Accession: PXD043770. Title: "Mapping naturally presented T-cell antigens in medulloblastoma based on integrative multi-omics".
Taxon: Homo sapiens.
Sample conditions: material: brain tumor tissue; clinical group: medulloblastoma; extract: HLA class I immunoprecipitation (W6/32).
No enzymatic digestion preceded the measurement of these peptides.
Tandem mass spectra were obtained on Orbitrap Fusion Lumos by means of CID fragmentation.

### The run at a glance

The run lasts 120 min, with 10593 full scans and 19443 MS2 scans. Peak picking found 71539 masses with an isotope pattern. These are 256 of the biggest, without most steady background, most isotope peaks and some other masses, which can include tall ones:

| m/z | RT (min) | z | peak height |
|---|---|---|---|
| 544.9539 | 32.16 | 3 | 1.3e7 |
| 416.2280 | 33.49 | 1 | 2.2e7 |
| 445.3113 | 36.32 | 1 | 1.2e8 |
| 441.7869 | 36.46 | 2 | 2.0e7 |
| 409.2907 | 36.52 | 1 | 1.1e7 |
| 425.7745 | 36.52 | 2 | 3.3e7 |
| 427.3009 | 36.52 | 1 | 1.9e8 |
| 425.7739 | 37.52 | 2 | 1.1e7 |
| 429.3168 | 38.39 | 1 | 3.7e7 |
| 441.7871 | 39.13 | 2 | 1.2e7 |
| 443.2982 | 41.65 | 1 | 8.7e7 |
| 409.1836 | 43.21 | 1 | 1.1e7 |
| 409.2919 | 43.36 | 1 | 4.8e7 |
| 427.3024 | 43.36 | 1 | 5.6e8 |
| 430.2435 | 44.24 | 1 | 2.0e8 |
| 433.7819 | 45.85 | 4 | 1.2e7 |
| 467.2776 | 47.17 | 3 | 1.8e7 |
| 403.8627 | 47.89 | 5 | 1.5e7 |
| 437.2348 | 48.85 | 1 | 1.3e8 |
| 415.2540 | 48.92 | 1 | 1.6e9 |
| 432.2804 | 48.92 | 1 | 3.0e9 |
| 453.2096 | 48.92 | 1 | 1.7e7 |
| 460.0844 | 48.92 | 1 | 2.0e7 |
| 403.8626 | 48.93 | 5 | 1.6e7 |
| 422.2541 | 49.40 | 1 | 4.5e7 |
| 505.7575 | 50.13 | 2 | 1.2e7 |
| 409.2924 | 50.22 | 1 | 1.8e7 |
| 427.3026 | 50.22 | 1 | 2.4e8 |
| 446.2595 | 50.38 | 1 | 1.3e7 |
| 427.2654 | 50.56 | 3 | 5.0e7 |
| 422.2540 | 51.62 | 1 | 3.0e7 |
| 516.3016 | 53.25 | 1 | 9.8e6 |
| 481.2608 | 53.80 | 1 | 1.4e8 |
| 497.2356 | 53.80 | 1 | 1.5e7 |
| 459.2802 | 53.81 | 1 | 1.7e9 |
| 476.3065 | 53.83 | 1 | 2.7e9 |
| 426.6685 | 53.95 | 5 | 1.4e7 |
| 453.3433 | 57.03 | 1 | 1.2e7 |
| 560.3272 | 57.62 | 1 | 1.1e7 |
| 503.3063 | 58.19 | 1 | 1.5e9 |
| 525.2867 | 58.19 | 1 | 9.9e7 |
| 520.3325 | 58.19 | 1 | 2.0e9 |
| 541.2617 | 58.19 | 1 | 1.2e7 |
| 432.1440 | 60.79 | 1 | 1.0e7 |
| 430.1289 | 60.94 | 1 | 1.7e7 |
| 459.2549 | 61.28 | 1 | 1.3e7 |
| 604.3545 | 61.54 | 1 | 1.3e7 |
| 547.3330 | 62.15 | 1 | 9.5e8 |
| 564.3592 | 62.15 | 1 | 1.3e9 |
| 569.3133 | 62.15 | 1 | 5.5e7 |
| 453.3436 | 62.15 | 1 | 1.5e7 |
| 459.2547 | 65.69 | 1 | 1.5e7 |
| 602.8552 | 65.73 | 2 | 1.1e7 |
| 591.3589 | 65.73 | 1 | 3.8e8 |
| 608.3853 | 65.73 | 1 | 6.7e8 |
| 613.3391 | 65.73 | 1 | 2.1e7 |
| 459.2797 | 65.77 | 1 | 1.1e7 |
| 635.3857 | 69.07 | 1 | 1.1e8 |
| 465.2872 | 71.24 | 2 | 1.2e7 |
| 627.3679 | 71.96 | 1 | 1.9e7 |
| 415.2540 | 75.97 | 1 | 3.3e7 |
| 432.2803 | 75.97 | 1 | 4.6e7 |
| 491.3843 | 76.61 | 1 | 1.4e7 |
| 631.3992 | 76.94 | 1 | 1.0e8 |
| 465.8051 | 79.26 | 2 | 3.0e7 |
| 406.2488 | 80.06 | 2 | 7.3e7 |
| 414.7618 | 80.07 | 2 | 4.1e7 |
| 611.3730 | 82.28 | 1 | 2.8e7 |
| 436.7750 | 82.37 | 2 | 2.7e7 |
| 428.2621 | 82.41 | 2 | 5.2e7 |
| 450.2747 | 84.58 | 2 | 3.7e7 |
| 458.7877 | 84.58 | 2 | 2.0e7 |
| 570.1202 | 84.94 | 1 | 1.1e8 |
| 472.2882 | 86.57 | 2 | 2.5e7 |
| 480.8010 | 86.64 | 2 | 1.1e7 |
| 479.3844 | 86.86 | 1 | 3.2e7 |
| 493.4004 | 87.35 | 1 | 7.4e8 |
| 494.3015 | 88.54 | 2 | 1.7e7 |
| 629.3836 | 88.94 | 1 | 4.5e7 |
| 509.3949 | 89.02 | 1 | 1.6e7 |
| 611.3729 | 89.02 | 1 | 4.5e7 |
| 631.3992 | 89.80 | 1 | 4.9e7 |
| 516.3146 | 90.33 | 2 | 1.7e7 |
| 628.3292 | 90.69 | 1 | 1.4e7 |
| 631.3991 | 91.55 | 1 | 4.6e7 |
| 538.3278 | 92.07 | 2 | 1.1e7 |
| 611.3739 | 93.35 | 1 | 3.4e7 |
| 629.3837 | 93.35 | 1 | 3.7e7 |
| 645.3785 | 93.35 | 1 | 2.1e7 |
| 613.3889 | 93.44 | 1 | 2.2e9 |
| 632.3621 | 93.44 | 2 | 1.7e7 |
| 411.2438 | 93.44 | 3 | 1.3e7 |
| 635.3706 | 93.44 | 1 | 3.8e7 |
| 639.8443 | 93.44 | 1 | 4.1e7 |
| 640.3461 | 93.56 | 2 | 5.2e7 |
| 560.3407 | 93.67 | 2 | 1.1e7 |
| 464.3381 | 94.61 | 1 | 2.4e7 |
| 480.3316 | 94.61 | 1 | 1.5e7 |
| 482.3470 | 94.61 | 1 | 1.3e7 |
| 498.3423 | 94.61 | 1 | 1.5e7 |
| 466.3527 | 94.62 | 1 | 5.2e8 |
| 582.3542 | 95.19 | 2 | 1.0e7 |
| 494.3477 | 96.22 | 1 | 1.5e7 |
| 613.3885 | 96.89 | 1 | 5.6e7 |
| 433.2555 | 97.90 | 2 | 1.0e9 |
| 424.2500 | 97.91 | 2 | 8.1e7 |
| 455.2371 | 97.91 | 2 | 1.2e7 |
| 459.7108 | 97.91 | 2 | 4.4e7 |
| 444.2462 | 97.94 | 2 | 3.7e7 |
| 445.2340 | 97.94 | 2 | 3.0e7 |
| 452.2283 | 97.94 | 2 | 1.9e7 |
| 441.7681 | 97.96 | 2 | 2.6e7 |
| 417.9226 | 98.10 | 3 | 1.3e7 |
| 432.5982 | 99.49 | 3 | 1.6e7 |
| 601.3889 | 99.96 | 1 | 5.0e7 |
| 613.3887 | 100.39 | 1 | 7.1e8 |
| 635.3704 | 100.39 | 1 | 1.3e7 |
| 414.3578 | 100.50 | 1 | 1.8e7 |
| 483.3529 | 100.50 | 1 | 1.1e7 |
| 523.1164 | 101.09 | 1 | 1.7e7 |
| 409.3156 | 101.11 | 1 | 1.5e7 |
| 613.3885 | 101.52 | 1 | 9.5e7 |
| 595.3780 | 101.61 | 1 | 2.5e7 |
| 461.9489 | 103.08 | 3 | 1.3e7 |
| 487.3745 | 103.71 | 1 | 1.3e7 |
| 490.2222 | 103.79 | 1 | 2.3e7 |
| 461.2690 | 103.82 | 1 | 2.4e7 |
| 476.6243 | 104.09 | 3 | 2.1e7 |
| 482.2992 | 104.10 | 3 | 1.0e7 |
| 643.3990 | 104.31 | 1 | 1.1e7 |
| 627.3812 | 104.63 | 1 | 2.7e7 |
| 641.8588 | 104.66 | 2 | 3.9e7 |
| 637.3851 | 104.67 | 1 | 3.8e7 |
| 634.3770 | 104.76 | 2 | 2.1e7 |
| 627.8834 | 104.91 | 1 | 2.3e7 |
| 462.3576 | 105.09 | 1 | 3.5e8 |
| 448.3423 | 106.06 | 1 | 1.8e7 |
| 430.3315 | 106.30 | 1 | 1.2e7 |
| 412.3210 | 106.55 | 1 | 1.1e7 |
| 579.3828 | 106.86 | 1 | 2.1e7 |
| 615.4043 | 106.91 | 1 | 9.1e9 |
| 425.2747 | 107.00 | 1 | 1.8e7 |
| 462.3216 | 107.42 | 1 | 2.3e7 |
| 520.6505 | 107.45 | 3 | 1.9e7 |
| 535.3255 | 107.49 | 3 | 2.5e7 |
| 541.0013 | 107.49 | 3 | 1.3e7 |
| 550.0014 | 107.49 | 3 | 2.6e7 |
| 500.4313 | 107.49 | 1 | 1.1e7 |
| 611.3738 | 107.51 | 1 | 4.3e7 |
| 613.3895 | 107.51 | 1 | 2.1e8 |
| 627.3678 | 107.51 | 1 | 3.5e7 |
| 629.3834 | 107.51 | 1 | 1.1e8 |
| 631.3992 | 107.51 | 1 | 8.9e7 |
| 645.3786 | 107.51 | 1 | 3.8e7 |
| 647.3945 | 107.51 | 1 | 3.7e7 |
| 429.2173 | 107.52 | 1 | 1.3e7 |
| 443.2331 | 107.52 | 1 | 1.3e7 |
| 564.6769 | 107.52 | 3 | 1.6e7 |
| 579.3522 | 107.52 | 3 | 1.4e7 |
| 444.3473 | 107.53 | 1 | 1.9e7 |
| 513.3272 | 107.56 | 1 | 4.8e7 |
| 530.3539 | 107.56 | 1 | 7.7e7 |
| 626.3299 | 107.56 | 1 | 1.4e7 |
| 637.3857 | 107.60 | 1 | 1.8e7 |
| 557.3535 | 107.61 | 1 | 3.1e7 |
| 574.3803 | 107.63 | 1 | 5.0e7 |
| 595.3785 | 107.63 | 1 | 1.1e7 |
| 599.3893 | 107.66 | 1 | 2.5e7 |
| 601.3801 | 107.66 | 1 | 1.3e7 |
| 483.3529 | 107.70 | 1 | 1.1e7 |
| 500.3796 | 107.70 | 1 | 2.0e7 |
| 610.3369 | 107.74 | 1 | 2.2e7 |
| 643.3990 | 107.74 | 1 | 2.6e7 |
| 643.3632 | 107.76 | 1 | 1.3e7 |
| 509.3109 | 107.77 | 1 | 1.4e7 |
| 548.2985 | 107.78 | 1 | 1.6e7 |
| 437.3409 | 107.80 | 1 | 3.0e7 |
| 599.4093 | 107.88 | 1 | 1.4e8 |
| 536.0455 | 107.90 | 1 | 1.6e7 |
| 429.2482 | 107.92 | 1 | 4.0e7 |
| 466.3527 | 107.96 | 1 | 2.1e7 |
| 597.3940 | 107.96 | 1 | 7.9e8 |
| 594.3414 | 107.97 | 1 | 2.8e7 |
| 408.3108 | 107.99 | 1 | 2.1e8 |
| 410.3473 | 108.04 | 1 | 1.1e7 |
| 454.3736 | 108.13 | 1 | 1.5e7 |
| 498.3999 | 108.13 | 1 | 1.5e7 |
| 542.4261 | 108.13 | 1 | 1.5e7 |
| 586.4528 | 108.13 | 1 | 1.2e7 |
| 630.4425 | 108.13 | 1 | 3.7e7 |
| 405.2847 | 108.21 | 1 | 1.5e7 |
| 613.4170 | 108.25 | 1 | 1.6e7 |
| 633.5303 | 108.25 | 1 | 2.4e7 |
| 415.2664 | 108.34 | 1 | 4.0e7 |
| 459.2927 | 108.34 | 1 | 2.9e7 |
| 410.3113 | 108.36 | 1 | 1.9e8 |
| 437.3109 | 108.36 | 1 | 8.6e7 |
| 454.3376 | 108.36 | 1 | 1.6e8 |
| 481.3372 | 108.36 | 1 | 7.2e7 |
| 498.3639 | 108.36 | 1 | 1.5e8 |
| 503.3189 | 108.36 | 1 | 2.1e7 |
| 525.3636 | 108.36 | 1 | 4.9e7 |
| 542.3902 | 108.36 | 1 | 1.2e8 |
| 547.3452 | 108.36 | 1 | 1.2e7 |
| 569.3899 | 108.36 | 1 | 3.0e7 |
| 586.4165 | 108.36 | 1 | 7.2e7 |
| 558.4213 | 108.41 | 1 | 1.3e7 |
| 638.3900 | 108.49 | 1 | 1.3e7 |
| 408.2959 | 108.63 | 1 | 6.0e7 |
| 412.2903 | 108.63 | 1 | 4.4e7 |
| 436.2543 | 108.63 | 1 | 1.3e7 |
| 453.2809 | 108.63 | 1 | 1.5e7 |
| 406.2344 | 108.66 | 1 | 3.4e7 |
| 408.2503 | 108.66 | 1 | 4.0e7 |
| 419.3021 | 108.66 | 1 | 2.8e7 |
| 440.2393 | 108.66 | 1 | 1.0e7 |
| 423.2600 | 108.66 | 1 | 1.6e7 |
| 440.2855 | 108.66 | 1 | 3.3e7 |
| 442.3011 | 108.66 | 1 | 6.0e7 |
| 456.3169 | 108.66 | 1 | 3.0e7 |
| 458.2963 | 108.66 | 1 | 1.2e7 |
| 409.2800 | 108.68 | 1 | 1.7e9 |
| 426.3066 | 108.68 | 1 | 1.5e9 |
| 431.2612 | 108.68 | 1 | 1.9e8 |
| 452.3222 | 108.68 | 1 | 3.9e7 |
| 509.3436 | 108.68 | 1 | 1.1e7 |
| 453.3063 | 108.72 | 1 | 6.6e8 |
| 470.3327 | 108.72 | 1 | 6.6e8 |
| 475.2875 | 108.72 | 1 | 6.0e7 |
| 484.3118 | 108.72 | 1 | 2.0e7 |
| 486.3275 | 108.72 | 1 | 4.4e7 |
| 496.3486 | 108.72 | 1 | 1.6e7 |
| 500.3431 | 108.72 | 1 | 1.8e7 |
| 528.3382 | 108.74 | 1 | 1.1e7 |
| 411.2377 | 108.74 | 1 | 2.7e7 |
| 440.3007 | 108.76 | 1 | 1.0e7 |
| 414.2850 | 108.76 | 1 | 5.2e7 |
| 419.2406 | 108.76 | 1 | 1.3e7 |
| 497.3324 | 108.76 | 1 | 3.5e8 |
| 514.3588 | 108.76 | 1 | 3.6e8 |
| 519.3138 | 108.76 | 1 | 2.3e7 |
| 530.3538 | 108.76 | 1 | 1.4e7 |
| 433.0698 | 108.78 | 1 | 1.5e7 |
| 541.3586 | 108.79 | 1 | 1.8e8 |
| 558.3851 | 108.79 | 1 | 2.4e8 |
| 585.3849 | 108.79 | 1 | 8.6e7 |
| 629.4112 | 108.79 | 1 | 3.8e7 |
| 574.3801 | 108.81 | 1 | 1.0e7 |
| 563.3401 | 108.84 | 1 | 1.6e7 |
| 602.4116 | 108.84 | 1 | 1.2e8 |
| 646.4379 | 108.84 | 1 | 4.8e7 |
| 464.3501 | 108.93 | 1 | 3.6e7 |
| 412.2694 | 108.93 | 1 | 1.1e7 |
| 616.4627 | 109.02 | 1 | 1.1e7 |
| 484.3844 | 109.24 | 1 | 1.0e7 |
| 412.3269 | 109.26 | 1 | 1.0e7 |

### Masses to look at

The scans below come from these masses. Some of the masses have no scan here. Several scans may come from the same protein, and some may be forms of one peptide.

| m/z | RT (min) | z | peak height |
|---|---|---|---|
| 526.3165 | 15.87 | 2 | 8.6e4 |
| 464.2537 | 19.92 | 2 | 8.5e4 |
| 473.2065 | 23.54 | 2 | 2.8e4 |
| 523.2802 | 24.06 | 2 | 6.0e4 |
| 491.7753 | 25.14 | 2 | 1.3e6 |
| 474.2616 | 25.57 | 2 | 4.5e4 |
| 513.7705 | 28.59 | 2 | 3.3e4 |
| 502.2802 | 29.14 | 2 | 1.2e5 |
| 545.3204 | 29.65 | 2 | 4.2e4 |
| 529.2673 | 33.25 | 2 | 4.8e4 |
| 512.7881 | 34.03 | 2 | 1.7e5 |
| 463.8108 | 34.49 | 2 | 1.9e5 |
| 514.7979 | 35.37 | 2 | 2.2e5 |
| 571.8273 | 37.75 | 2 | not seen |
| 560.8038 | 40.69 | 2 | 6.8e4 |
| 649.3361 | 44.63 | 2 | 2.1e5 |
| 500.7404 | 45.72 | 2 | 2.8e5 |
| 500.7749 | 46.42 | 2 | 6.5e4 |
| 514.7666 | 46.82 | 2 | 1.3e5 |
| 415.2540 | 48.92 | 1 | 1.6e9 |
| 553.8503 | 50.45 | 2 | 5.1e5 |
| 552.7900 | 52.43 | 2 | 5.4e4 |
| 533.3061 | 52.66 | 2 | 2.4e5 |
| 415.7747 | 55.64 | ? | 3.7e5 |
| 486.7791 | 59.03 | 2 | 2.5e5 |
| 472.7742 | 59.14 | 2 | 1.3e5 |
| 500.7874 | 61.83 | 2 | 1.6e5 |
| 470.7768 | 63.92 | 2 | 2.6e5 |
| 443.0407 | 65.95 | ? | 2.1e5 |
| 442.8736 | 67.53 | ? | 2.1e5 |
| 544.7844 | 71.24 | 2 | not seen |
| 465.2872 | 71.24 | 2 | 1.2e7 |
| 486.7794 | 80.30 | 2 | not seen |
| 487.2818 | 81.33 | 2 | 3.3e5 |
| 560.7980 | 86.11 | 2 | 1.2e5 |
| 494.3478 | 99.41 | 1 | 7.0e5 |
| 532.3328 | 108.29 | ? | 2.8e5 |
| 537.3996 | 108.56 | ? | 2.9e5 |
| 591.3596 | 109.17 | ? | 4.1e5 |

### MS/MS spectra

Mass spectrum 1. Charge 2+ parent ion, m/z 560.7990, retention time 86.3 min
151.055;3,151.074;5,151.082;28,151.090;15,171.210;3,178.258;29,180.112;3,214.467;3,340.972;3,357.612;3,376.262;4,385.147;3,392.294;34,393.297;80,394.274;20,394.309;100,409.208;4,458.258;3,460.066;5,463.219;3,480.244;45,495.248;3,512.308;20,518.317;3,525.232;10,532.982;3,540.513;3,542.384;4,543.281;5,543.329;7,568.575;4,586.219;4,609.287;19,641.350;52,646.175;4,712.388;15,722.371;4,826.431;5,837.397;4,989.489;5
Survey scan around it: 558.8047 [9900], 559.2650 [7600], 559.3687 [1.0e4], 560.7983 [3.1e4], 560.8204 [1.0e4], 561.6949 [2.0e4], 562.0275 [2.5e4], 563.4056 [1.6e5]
Peptide candidates: {"GLIDLEANYL": "almost certain, 99%"}
Assigned peaks: 641.350 b6 | 480.244 y4 | 512.308 b5 | 609.287 y5 | 712.388 b7 | 826.431 b8 | 989.489 b9 | 409.208 y3 | 837.397 y7 | 722.371 y6 | 463.219 y4-NH3

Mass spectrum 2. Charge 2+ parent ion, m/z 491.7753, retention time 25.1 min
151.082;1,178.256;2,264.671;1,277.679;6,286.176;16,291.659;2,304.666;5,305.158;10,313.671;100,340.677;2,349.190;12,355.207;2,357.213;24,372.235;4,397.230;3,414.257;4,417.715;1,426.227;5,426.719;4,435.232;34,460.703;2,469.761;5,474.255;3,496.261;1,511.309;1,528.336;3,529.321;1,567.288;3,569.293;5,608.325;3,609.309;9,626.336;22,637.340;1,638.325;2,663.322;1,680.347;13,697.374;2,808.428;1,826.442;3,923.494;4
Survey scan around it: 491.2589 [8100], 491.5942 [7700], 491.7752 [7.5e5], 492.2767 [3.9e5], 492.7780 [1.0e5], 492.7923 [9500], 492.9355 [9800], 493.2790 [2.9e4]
Peptide candidates: {"RTRPDAPGL": "almost certain, 99%"}
Assigned peaks: 313.671 b5^2+ | 357.213 y4 | 626.336 b5 | 286.176 y3 | 680.347 b6-NH3 | 349.190 b6^2+ | 305.158 b5-NH3^2+ | 609.309 b5-NH3 | 426.227 b8^2+ | 304.666 b5-H2O^2+ | 569.293 y6 | 414.257 b3 | 397.230 b3-NH3 | 826.442 y8 | 608.325 b5-H2O | 697.374 b6 | 340.677 b6-NH3^2+ | 355.207 internal-TRP | 417.715 b8-NH3^2+ | 511.309 b4 | 808.428 y8-H2O

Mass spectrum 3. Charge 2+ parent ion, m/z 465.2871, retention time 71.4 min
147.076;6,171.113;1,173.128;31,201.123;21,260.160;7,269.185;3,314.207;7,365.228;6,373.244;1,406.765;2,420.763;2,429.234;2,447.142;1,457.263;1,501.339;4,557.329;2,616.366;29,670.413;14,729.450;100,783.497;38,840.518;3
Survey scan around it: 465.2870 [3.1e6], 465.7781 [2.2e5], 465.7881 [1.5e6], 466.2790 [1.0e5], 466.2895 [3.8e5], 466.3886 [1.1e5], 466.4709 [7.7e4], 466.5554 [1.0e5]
Peptide candidates: {"SLLDKIIGA": "almost certain, 99%"}
Assigned peaks: 729.450 y7 | 783.497 b7 | 173.128 a2 | 616.366 y6 | 201.123 b2 | 670.413 b6 | 314.207 b3 | 260.160 y3 | 147.076 y2 | 365.228 y7^2+ | 501.339 y5 | 840.518 b8 | 429.234 b4 | 557.329 b5 | 420.763 b8^2+ | 171.113 internal-IG | 373.244 y4

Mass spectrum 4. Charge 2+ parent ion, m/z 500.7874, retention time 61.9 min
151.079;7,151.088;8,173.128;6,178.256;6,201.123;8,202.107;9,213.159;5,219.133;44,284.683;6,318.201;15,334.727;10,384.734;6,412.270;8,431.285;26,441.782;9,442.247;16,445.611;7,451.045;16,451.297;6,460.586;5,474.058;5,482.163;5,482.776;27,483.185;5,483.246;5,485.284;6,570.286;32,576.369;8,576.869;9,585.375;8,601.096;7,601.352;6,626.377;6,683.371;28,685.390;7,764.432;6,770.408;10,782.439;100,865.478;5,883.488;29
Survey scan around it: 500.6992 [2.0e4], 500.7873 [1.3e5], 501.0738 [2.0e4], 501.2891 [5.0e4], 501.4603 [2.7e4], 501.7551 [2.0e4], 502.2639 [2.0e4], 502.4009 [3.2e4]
Peptide candidates: {"VLDGGQIVTV": "highly likely, 95%"}
Assigned peaks: 782.439 b8 | 219.133 y2 | 570.286 b6 | 883.488 b9 | 683.371 b7 | 431.285 y4 | 318.201 y3 | 770.408 y8-H2O | 201.123 y2-H2O | 764.432 b8-H2O | 213.159 b2 | 865.478 b9-H2O

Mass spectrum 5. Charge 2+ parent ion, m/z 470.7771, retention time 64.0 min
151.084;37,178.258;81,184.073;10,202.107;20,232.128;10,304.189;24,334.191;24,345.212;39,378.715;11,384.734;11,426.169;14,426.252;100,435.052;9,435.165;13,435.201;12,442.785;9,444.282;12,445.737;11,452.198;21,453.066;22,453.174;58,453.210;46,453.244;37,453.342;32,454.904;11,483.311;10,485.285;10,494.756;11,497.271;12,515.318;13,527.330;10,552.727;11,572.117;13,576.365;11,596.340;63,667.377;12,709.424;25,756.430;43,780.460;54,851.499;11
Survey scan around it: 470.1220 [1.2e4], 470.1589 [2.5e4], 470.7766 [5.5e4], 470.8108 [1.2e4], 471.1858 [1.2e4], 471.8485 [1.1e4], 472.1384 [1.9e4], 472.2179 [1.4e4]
Peptide candidates: {"ALPGSAVLAAA": "almost certain, 99%"}
Assigned peaks: 596.340 b7 | 780.460 b9 | 756.430 y9 | 345.212 y4 | 709.424 b8 | 515.318 y6 | 497.271 b6 | 444.282 y5 | 851.499 b10 | 232.128 y3

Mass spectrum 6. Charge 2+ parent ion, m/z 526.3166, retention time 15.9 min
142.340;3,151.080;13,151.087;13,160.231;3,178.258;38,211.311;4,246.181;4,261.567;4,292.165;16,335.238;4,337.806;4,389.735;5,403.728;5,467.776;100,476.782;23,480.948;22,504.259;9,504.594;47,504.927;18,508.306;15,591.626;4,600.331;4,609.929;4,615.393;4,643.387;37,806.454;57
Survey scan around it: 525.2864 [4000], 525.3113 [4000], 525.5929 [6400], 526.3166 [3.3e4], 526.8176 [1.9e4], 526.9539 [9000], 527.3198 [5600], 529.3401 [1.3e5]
Peptide candidates: {"RSKTAVYKV": "highly likely, 95%"}
Assigned peaks: 467.776 b8^2+ | 806.454 b7 | 643.387 b6 | 292.165 internal-YK | 508.306 y4 | 403.728 b7^2+ | 615.393 a6 | 246.181 y2

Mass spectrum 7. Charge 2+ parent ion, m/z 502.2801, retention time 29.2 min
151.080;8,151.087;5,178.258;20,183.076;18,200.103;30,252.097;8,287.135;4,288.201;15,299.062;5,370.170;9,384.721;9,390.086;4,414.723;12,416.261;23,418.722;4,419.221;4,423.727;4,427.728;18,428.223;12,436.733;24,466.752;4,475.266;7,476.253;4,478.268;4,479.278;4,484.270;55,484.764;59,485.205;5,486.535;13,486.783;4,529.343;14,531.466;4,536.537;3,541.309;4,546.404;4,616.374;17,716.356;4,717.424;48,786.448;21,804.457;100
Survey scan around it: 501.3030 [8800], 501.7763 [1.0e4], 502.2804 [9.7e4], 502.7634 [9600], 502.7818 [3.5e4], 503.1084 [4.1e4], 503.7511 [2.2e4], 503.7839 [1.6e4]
Peptide candidates: {"AQSTSIQRI": "almost certain, 99%"}
Assigned peaks: 804.457 y7 | 717.424 y6 | 200.103 b2 | 436.733 b8^2+ | 416.261 y3 | 786.448 y7-H2O | 183.076 b2-NH3 | 427.728 b8-H2O^2+ | 616.374 y5 | 288.201 y2 | 529.343 y4 | 428.223 b8-NH3^2+ | 370.170 b4-H2O | 287.135 b3 | 716.356 b7

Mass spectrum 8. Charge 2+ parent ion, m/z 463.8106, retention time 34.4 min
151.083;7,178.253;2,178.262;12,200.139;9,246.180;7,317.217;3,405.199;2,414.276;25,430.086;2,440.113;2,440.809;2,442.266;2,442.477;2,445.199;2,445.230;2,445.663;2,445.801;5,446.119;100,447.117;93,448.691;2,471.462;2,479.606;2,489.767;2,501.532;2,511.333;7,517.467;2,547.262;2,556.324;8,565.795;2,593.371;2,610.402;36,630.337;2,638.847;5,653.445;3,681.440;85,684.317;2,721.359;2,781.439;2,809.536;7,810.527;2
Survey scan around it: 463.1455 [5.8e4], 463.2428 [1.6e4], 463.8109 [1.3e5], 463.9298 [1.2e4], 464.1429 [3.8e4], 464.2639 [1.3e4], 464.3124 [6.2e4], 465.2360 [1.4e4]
Peptide candidates: {"RILGAVAKV": "almost certain, 98%"}
Assigned peaks: 681.440 b7 | 610.402 b6 | 809.536 b8 | 511.333 b5 | 246.180 y2 | 317.217 y3 | 653.445 a7 | 593.371 b6-NH3

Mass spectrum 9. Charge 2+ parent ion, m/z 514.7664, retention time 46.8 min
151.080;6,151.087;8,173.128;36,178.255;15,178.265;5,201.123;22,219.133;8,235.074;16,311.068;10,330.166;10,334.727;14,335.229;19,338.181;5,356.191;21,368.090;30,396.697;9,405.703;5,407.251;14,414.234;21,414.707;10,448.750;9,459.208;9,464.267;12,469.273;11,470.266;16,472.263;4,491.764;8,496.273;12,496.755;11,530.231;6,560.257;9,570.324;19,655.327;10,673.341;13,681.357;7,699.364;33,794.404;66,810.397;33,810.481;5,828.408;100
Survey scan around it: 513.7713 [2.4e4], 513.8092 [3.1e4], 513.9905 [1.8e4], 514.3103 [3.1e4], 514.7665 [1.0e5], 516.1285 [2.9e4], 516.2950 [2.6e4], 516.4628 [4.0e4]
Peptide candidates: {"SLEETLHTV": "almost certain, 99%"}
Assigned peaks: 828.408 y7 | 173.128 a2 | 699.364 y6 | 810.397 b7 | 201.123 b2 | 356.191 y3 | 570.324 y5 | 673.341 b6 | 469.273 y4 | 655.327 b6-H2O | 330.166 b3 | 414.707 y7^2+ | 459.208 b4 | 396.697 b7-H2O^2+ | 560.257 b5 | 219.133 y2 | 681.357 y6-H2O | 405.703 b7^2+ | 338.181 y3-H2O

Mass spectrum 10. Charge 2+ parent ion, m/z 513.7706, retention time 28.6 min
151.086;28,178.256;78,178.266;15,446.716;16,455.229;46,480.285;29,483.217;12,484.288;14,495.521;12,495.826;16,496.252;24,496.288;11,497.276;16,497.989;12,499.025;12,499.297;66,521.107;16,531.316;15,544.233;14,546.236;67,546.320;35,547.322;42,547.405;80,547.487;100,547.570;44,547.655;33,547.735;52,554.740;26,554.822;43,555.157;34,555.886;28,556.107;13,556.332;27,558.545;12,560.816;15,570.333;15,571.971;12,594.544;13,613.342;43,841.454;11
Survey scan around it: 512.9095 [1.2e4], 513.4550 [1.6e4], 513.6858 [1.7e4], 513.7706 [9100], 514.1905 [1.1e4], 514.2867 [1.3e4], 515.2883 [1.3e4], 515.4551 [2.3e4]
Peptide candidates: {"GQDINPQRV": "highly likely, 95%"}
Assigned peaks: 499.297 y4 | 455.229 b8^2+ | 613.342 y5 | 446.716 b8-NH3^2+ | 841.454 y7

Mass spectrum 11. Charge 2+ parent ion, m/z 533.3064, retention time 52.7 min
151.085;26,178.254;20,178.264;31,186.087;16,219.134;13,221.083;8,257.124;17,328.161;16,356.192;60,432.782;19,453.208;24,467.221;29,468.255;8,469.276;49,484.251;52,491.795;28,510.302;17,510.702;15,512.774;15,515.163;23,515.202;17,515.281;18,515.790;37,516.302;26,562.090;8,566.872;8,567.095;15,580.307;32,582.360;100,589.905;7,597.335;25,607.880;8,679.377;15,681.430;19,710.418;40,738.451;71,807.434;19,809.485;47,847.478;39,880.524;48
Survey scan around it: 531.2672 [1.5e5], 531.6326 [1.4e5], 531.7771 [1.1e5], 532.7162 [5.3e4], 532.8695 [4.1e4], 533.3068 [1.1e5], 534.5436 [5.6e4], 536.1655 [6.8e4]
Peptide candidates: {"GQAAGVLIHSI": "almost certain, 99%"}
Assigned peaks: 582.360 y5 | 738.451 y7 | 356.192 y3 | 484.251 b6 | 469.276 y4 | 880.524 y9 | 809.485 y8 | 710.418 b8 | 847.478 b9 | 580.307 b7-NH3 | 467.221 b6-NH3 | 597.335 b7 | 681.430 y6 | 257.124 b3 | 186.087 b2 | 328.161 b4 | 219.134 y2

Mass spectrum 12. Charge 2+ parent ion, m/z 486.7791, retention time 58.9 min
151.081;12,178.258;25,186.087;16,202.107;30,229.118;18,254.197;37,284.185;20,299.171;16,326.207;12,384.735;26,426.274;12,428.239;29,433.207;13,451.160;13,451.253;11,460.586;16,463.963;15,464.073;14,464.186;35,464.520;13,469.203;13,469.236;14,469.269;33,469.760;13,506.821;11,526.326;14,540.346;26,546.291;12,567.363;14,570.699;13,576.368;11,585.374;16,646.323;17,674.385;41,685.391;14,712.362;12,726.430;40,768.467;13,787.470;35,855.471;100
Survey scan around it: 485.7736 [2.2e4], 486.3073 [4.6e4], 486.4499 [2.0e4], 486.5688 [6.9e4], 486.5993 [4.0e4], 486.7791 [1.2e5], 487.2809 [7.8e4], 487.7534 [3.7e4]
Peptide candidates: {"GQIKIWEV": "almost certain, 99%"}
Assigned peaks: 855.471 b7 | 674.385 y5 | 726.430 b6 | 787.470 y6 | 428.239 b7^2+ | 540.346 b5 | 229.118 y2-H2O | 299.171 b3 | 186.087 b2 | 433.207 y3 | 546.291 y4

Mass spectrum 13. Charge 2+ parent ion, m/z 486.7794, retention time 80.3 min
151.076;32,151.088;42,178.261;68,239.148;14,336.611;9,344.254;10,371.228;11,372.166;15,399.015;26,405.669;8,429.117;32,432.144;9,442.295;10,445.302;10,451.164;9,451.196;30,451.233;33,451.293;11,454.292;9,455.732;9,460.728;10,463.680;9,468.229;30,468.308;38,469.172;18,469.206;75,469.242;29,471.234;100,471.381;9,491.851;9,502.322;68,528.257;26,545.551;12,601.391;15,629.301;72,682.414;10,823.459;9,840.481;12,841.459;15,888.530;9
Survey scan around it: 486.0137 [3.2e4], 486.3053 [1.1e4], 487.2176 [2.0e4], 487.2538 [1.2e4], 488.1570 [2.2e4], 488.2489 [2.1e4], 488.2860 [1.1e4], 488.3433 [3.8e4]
Peptide candidates: {"GQWVGTVLL": "almost certain, 99%"}
Assigned peaks: 471.234 b4 | 629.301 b6 | 502.322 y5 | 528.257 b5 | 372.166 b3 | 601.391 y6 | 841.459 b8 | 371.228 internal-GTVL | 445.302 y4 | 344.254 y3

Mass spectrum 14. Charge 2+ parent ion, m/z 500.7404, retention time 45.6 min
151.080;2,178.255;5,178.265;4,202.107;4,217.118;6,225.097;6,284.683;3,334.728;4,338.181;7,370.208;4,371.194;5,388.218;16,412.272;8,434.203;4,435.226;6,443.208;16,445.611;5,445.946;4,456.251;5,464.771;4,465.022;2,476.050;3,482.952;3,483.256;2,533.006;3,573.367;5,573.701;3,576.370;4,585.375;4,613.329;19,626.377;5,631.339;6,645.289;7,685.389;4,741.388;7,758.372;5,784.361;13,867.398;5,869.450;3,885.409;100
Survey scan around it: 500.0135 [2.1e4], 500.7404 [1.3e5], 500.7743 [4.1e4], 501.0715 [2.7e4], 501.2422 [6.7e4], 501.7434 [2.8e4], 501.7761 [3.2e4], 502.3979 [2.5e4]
Peptide candidates: {"SHLPSDFTP": "highly likely, 85%"}
Assigned peaks: 885.409 b8 | 443.208 b8^2+ | 784.361 b7 | 338.181 b3 | 645.289 y6-H2O | 217.118 y2 | 225.097 b2 | 758.372 y7-H2O | 867.398 b8-H2O | 434.203 b8-H2O^2+

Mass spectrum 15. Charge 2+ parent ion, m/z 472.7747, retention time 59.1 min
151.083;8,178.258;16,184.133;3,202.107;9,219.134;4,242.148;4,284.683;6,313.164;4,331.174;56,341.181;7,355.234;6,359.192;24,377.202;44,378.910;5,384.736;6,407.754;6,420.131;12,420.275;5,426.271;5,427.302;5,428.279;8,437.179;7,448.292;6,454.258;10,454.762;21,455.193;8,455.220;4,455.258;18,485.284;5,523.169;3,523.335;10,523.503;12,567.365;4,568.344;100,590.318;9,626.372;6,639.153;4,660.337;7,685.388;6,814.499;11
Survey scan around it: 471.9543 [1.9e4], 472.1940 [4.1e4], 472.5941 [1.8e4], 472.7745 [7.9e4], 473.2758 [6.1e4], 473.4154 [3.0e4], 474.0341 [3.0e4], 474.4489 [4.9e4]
Peptide candidates: {"IQINVGTTV": "almost certain, 98%"}
Assigned peaks: 568.344 b5 | 377.202 y4 | 359.192 y4-H2O | 455.258 internal-QINV | 590.318 y6 | 685.388 y7-H2O | 355.234 b3 | 219.134 y2 | 242.148 b2

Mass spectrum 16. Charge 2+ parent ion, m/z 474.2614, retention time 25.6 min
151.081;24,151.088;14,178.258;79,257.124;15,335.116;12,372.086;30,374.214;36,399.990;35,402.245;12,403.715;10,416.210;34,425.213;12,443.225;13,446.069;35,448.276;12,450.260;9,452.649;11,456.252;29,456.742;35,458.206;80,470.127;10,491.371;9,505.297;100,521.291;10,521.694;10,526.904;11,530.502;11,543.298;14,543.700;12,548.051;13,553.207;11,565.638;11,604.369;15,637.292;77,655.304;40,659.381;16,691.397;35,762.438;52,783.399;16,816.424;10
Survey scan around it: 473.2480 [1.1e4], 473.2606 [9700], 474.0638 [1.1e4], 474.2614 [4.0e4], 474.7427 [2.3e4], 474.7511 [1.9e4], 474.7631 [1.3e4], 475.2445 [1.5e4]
Peptide candidates: {"GQASVGKTSI": "almost certain, 99%"}
Assigned peaks: 505.297 y5 | 762.438 y8 | 691.397 y7 | 257.124 b3 | 604.369 y6 | 443.225 b5 | 425.213 b5-H2O | 448.276 y4 | 816.424 b9

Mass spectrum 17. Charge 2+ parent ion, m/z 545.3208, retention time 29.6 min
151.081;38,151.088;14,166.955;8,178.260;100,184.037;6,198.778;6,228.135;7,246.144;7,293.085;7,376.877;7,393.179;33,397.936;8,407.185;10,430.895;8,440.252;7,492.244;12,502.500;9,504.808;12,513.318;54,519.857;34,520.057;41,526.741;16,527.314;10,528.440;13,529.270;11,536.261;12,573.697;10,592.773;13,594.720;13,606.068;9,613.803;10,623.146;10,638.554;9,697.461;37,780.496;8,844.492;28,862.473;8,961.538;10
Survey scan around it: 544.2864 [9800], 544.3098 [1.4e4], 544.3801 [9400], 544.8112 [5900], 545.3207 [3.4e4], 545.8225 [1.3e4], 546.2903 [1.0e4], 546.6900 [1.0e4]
Peptide candidates: {"KVKELVM(+15.99)QV": "almost certain, 99%"}
Assigned peaks: 513.318 precursor-CH4SO^2+ | 697.461 b6 | 393.179 y3 | 844.492 b7 | 492.244 y4 | 961.538 y8 | 780.496 b7-CH4SO | 862.473 y7 | 246.144 y2 | 228.135 y2-H2O

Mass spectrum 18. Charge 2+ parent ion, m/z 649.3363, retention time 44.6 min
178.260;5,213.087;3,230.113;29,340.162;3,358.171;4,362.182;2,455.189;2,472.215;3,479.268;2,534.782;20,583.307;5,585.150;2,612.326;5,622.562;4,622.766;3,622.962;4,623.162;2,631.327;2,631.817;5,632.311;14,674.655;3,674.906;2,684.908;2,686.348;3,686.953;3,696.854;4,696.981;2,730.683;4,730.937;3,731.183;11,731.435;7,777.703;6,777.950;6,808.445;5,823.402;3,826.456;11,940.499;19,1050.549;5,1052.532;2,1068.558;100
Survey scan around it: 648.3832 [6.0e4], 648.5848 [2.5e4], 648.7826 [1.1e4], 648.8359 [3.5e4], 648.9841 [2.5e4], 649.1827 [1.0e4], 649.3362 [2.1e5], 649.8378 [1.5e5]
Peptide candidates: {"(-17.03)-QHLLHTLNQPN": "almost certain, 99%"}
Assigned peaks: 1068.558 b9 | 230.113 y2 | 534.782 b9^2+ | 940.499 b8 | 826.456 b7 | 808.445 b7-H2O | 583.307 b10^2+ | 612.326 b5 | 1050.549 b9-H2O | 358.171 y3 | 340.162 y3-H2O | 823.402 y7 | 213.087 y2-NH3 | 472.215 y4 | 686.348 y6 | 362.182 b3 | 455.189 y4-NH3

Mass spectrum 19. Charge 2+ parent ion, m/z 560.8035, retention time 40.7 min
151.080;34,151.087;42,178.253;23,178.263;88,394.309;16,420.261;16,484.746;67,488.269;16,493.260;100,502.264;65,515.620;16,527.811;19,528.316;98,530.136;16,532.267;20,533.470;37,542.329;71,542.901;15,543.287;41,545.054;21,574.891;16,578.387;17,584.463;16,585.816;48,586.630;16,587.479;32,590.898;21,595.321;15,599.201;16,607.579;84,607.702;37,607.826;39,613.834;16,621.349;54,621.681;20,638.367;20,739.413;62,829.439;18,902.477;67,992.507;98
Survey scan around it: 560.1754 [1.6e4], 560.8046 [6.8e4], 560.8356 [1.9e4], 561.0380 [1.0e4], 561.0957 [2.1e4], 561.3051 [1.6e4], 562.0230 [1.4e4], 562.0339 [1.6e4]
Peptide candidates: {"KYKAFTYTV": "almost certain, 98%"}
Assigned peaks: 493.260 b8-H2O^2+ | 992.507 y8 | 902.477 b7 | 502.264 b8^2+ | 739.413 b6 | 638.367 b5 | 829.439 y7 | 420.261 b3

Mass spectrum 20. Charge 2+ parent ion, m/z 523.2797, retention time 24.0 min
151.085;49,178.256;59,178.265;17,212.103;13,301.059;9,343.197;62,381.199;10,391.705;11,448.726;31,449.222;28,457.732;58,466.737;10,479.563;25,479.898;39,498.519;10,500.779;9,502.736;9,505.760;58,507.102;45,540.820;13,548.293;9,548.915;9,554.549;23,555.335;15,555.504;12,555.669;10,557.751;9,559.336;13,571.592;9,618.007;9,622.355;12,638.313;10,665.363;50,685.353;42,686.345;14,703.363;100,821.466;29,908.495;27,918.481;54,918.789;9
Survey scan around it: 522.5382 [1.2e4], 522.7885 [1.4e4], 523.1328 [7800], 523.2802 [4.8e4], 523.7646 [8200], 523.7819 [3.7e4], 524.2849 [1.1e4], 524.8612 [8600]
Peptide candidates: {"HSRPPQPNI": "almost certain, 99%"}
Assigned peaks: 703.363 b6 | 343.197 y3 | 457.732 b8^2+ | 665.363 y6 | 685.353 b6-H2O | 448.726 b8-H2O^2+ | 821.466 y7 | 449.222 b8-NH3^2+ | 908.495 y8 | 212.103 internal-PN | 391.705 b7-H2O^2+ | 381.199 b3

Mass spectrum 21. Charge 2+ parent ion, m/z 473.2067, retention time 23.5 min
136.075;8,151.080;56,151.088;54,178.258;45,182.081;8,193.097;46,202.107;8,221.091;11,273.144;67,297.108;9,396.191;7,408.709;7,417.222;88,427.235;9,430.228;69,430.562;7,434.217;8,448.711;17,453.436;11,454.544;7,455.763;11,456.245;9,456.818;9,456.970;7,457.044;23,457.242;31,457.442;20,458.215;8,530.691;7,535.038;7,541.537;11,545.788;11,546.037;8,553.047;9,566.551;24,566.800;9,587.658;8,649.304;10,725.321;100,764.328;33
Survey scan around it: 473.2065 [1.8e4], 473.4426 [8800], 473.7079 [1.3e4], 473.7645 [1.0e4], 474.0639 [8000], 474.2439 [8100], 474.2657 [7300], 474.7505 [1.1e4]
Peptide candidates: {"GYGGRASDY": "highly likely, 90%"}
Assigned peaks: 725.321 y7 | 193.097 a2 | 764.328 b8 | 221.091 b2 | 649.304 b7 | 297.108 y2 | 182.081 y1 | 136.075 imm(Y) | 434.217 internal-YGGR

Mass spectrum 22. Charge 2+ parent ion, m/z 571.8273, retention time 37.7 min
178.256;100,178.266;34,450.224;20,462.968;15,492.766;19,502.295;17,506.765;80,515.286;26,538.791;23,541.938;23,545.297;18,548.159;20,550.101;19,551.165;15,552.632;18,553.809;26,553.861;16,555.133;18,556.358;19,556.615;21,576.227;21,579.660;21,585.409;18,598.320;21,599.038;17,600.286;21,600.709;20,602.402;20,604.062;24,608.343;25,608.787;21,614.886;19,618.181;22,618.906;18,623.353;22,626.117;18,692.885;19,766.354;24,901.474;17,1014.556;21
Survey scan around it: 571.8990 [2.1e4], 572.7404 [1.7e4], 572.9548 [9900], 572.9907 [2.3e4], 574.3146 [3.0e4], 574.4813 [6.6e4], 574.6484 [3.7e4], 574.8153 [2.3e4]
Peptide candidates: no reliable match

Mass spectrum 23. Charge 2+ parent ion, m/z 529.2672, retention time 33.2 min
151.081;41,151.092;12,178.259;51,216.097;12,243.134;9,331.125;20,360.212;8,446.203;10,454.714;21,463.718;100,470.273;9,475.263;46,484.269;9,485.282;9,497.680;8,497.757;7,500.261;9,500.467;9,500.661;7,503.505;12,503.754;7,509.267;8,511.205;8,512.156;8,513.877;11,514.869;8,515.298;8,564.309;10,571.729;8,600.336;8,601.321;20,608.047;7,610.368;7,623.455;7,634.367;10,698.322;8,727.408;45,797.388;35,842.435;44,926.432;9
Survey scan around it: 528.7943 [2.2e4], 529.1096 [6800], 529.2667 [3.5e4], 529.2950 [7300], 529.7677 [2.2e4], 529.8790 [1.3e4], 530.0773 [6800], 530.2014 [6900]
Peptide candidates: {"SQDPNRVEL": "almost certain, 99%"}
Assigned peaks: 463.718 b8^2+ | 727.408 y6 | 842.435 y7 | 797.388 b7 | 454.714 b8-H2O^2+ | 331.125 b3 | 216.097 b2 | 243.134 y2-H2O | 926.432 b8 | 698.322 b6 | 360.212 y3

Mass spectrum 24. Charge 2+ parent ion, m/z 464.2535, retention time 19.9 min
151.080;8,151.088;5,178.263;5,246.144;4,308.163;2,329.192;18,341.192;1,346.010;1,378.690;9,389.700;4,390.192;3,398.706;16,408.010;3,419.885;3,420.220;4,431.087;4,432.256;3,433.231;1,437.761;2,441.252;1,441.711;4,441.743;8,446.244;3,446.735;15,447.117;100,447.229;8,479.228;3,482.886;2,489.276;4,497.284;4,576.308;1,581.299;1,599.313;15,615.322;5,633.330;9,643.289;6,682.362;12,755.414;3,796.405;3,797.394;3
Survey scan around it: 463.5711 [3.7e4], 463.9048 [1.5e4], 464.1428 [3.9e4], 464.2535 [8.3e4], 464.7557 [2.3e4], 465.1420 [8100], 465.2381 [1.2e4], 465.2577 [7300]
Peptide candidates: {"ATRPAGQNL": "almost certain, 99%"}
Assigned peaks: 329.192 b3 | 398.706 b8^2+ | 599.313 y6 | 682.362 b7 | 389.700 b8-H2O^2+ | 497.284 b5 | 420.220 y8-NH3^2+ | 246.144 y2 | 390.192 b8-NH3^2+ | 755.414 y7 | 796.405 b8

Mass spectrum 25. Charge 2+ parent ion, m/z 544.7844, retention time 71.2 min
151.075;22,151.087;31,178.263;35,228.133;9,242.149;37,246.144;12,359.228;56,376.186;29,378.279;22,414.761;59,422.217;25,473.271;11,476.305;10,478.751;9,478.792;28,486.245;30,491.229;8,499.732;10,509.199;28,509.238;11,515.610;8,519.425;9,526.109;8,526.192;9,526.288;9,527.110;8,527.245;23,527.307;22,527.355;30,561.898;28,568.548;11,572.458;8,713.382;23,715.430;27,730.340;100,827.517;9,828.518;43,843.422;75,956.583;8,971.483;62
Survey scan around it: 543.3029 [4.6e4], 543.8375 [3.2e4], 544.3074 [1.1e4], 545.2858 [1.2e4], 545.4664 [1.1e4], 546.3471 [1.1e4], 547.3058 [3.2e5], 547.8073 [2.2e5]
Peptide candidates: {"FIDPEQIQV": "almost certain, 99%"}
Assigned peaks: 730.340 b6 | 843.422 b7 | 971.483 b8 | 359.228 y3 | 376.186 b3 | 713.382 y6 | 246.144 y2 | 228.133 y2-H2O

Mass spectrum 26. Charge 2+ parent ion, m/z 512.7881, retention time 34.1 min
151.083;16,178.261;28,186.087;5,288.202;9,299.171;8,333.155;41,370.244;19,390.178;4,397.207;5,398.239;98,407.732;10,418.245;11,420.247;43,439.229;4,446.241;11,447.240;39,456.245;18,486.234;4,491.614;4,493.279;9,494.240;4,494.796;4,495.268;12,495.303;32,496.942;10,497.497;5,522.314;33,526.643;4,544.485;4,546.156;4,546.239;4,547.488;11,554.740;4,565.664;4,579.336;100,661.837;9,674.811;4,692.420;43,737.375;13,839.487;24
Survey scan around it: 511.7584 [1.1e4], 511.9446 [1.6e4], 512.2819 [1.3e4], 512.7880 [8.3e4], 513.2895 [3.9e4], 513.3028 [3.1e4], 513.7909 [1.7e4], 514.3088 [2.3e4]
Peptide candidates: {"GQFIGPHRI": "almost certain, 99%"}
Assigned peaks: 579.336 y5 | 692.420 y6 | 420.247 y7^2+ | 333.155 b3 | 447.240 b8^2+ | 522.314 y4 | 839.487 y7 | 737.375 b7 | 446.241 b4 | 418.245 a4 | 288.202 y2 | 186.087 b2 | 486.234 b5-NH3

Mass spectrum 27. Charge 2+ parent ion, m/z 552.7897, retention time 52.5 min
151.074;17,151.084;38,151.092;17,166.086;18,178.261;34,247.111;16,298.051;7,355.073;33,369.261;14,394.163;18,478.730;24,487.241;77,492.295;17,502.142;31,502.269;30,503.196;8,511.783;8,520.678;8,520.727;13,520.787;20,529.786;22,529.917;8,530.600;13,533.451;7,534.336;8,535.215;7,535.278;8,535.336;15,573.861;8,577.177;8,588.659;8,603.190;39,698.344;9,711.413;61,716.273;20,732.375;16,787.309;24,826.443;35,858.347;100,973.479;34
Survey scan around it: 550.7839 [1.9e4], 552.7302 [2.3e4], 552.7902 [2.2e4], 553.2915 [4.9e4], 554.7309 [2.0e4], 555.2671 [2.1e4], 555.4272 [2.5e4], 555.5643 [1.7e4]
Peptide candidates: {"RLVDNIDM(+15.99)I": "almost certain, 99%"}
Assigned peaks: 487.241 b8^2+ | 711.413 b6 | 826.443 b7 | 973.479 b8 | 478.730 b8-NH3^2+ | 520.787 precursor-CH4SO^2+ | 394.163 y3 | 369.261 b3

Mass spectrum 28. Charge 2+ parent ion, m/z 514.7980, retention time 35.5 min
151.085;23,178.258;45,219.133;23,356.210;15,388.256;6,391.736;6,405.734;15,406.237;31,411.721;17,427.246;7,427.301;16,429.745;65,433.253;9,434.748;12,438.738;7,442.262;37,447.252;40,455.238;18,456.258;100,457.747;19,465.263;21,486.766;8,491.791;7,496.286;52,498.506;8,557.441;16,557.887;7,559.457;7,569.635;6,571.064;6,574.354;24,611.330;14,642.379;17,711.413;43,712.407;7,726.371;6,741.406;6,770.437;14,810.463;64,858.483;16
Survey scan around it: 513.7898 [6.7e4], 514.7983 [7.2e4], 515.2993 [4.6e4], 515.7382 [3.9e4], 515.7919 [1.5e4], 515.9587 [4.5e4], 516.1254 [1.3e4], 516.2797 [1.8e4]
Peptide candidates: {"GLFHKQVTV": "almost certain, 99%"}
Assigned peaks: 456.258 b8^2+ | 429.745 y7^2+ | 810.463 b7 | 711.413 y6 | 447.252 b8-H2O^2+ | 574.354 y5 | 219.133 y2 | 455.238 b4 | 858.483 y7 | 405.734 b7^2+ | 356.210 y6^2+ | 427.246 a4

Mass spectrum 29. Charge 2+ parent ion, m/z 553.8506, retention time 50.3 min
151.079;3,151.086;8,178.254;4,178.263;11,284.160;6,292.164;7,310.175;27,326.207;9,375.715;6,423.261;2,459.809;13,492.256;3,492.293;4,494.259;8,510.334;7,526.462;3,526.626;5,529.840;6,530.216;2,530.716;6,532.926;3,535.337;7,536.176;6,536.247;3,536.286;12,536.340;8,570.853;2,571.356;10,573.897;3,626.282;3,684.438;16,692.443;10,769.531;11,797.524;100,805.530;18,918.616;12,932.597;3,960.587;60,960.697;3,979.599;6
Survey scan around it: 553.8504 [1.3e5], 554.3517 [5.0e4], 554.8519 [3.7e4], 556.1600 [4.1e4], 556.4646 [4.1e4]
Peptide candidates: {"STLLRIIYK": "almost certain, 99%"}
Assigned peaks: 797.524 b7 | 960.587 b8 | 310.175 y2 | 805.530 y6 | 684.438 b6 | 459.809 y7^2+ | 918.616 y7 | 769.531 a7 | 692.443 y5 | 571.356 b5 | 536.340 y4 | 292.164 y2-H2O | 510.334 y8^2+ | 284.160 b3-H2O | 932.597 a8 | 423.261 y3

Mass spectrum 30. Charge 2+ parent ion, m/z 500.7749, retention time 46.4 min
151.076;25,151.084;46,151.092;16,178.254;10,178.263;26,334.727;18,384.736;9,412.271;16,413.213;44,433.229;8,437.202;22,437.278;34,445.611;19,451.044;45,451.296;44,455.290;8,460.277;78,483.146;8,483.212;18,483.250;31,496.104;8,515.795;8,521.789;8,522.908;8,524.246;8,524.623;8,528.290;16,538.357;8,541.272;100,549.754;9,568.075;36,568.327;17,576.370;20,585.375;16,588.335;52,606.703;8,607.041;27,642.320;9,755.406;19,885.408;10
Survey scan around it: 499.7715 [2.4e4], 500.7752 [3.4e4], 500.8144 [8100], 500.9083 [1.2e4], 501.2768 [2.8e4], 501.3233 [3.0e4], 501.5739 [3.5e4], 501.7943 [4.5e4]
Peptide candidates: {"GQQVQTLQV": "almost certain, 98%"}
Assigned peaks: 541.272 b5 | 460.277 y4 | 588.335 y5 | 413.213 b4 | 755.406 b7 | 642.320 b6 | 524.246 b5-NH3

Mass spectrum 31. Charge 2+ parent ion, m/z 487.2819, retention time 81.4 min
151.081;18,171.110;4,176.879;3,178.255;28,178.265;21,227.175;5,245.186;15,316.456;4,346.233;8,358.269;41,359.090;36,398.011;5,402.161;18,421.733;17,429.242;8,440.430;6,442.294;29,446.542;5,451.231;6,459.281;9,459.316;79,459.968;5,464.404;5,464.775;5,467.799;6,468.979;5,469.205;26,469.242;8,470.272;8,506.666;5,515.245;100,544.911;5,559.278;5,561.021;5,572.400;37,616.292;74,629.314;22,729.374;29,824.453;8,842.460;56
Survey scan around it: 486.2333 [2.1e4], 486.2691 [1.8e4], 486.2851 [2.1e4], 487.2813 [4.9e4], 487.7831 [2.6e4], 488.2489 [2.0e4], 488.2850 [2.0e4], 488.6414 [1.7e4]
Peptide candidates: {"GQSELTLLL": "almost certain, 99%"}
Assigned peaks: 515.245 b5 | 459.316 y4 | 616.292 b6 | 842.460 b8 | 358.269 y3 | 572.400 y5 | 729.374 b7 | 402.161 b4 | 245.186 y2 | 824.453 b8-H2O | 227.175 y2-H2O

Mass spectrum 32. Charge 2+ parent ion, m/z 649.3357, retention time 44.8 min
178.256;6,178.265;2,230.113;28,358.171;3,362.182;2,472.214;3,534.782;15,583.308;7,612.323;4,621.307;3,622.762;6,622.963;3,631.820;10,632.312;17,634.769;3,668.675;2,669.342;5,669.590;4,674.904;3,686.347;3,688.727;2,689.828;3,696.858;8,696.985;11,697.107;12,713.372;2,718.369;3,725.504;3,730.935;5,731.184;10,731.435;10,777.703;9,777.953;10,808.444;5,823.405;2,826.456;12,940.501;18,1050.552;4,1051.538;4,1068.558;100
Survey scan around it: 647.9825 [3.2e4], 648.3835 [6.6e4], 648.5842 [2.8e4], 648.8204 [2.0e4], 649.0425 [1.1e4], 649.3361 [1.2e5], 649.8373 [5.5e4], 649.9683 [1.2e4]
Same precursor as scan 18 and at about the same time. The peaks in common include scan 18's b9, b9^2+, b10^2+, y2, y3, y4, y6 and y7.
Peptide candidates: {"(-17.03)-QHLLHTLNQPN": "almost certain, 99%"}
Assigned peaks: 1068.558 b9 | 230.113 y2 | 940.501 b8 | 534.782 b9^2+ | 826.456 b7 | 583.308 b10^2+ | 808.444 b7-H2O | 1051.538 b9-NH3 | 1050.552 b9-H2O | 612.323 b5 | 472.214 y4 | 686.347 y6 | 358.171 y3 | 713.372 b6 | 823.405 y7 | 362.182 b3

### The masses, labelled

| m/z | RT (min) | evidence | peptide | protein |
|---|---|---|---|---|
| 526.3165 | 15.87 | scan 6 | RSKTAVYKV | CAVIN1 |
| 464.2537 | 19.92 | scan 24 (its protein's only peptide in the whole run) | ATRPAGQNL | PHIP (rests on one peptide) |
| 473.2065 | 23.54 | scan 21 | GYGGRASDY | MBP |
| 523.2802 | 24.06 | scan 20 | HSRPPQPNI | CGNL1 |
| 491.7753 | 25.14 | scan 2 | RTRPDAPGL | SOX18 |
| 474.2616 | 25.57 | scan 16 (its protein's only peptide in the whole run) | GQASVGKTSI | NKIRAS2 (rests on one peptide) |
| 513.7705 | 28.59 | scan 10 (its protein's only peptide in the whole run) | GQDINPQRV | ZFYVE26 (rests on one peptide) |
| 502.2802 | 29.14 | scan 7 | AQSTSIQRI | UBR4 |
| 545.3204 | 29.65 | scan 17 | KVKELVM(+15.99)QV | CGNL1 |
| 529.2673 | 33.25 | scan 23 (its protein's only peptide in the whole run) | SQDPNRVEL | CRYBG3 (rests on one peptide) |
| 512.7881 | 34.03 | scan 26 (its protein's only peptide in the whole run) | GQFIGPHRI | TXNRD1 (rests on one peptide) |
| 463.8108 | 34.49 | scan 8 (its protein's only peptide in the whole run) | RILGAVAKV | VCL (rests on one peptide) |
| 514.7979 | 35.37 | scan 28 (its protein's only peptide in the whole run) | GLFHKQVTV | PDZD2 (rests on one peptide) |
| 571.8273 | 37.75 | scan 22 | unknown | - |
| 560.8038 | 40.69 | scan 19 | KYKAFTYTV | ADD3 |
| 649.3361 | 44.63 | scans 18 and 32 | (-17.03)-QHLLHTLNQPN | SERPINA1 of Bos taurus, a contaminant |
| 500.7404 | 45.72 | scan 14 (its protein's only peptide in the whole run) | SHLPSDFTP | HBA of Bos taurus (or a close relative), a contaminant (rests on one peptide) |
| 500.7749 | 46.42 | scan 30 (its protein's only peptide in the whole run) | GQQVQTLQV | NFYA (rests on one peptide) |
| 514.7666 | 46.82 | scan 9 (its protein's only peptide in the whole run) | SLEETLHTV | CAVIN2 (rests on one peptide) |
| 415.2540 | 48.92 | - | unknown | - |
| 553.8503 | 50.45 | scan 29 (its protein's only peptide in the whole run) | STLLRIIYK | EDNRB (rests on one peptide) |
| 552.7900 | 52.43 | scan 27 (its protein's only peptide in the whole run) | RLVDNIDM(+15.99)I | BEX5 (rests on one peptide) |
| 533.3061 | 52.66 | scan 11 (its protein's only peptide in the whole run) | GQAAGVLIHSI | DGKD (rests on one peptide) |
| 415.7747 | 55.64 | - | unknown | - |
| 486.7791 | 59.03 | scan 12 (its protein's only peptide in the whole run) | GQIKIWEV | WSB2 (rests on one peptide) |
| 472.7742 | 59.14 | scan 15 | IQINVGTTV | BAG6 |
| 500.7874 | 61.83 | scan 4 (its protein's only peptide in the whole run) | VLDGGQIVTV | SLC1A2 (rests on one peptide) |
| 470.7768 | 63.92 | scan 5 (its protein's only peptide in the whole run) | ALPGSAVLAAA | RELL1 (rests on one peptide) |
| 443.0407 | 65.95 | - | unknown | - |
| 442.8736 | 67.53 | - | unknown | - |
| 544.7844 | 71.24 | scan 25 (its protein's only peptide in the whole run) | FIDPEQIQV | ITGA10 (rests on one peptide) |
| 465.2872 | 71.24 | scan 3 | SLLDKIIGA | CAVIN1 |
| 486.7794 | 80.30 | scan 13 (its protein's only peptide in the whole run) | GQWVGTVLL | OSBPL5 (or a close relative) (rests on one peptide) |
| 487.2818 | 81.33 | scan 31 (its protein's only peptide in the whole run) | GQSELTLLL | BZW1 (rests on one peptide) |
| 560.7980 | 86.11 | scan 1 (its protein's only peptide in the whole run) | GLIDLEANYL | SLC35F1 (rests on one peptide) |
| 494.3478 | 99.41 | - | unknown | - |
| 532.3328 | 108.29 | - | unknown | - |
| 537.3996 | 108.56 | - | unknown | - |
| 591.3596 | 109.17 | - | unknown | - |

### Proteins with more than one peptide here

- Scans 3 and 6: 2 peptides of Caveolae-associated protein 1 (CAVIN1, Q6NZI2). These scans cover residues 56-64 and 310-318 of its 390 residues.
- Scans 17 and 20: 2 peptides of Cingulin-like protein 1 (CGNL1, Q0VF96). These scans cover residues 458-466 and 1182-1190 of its 1302 residues.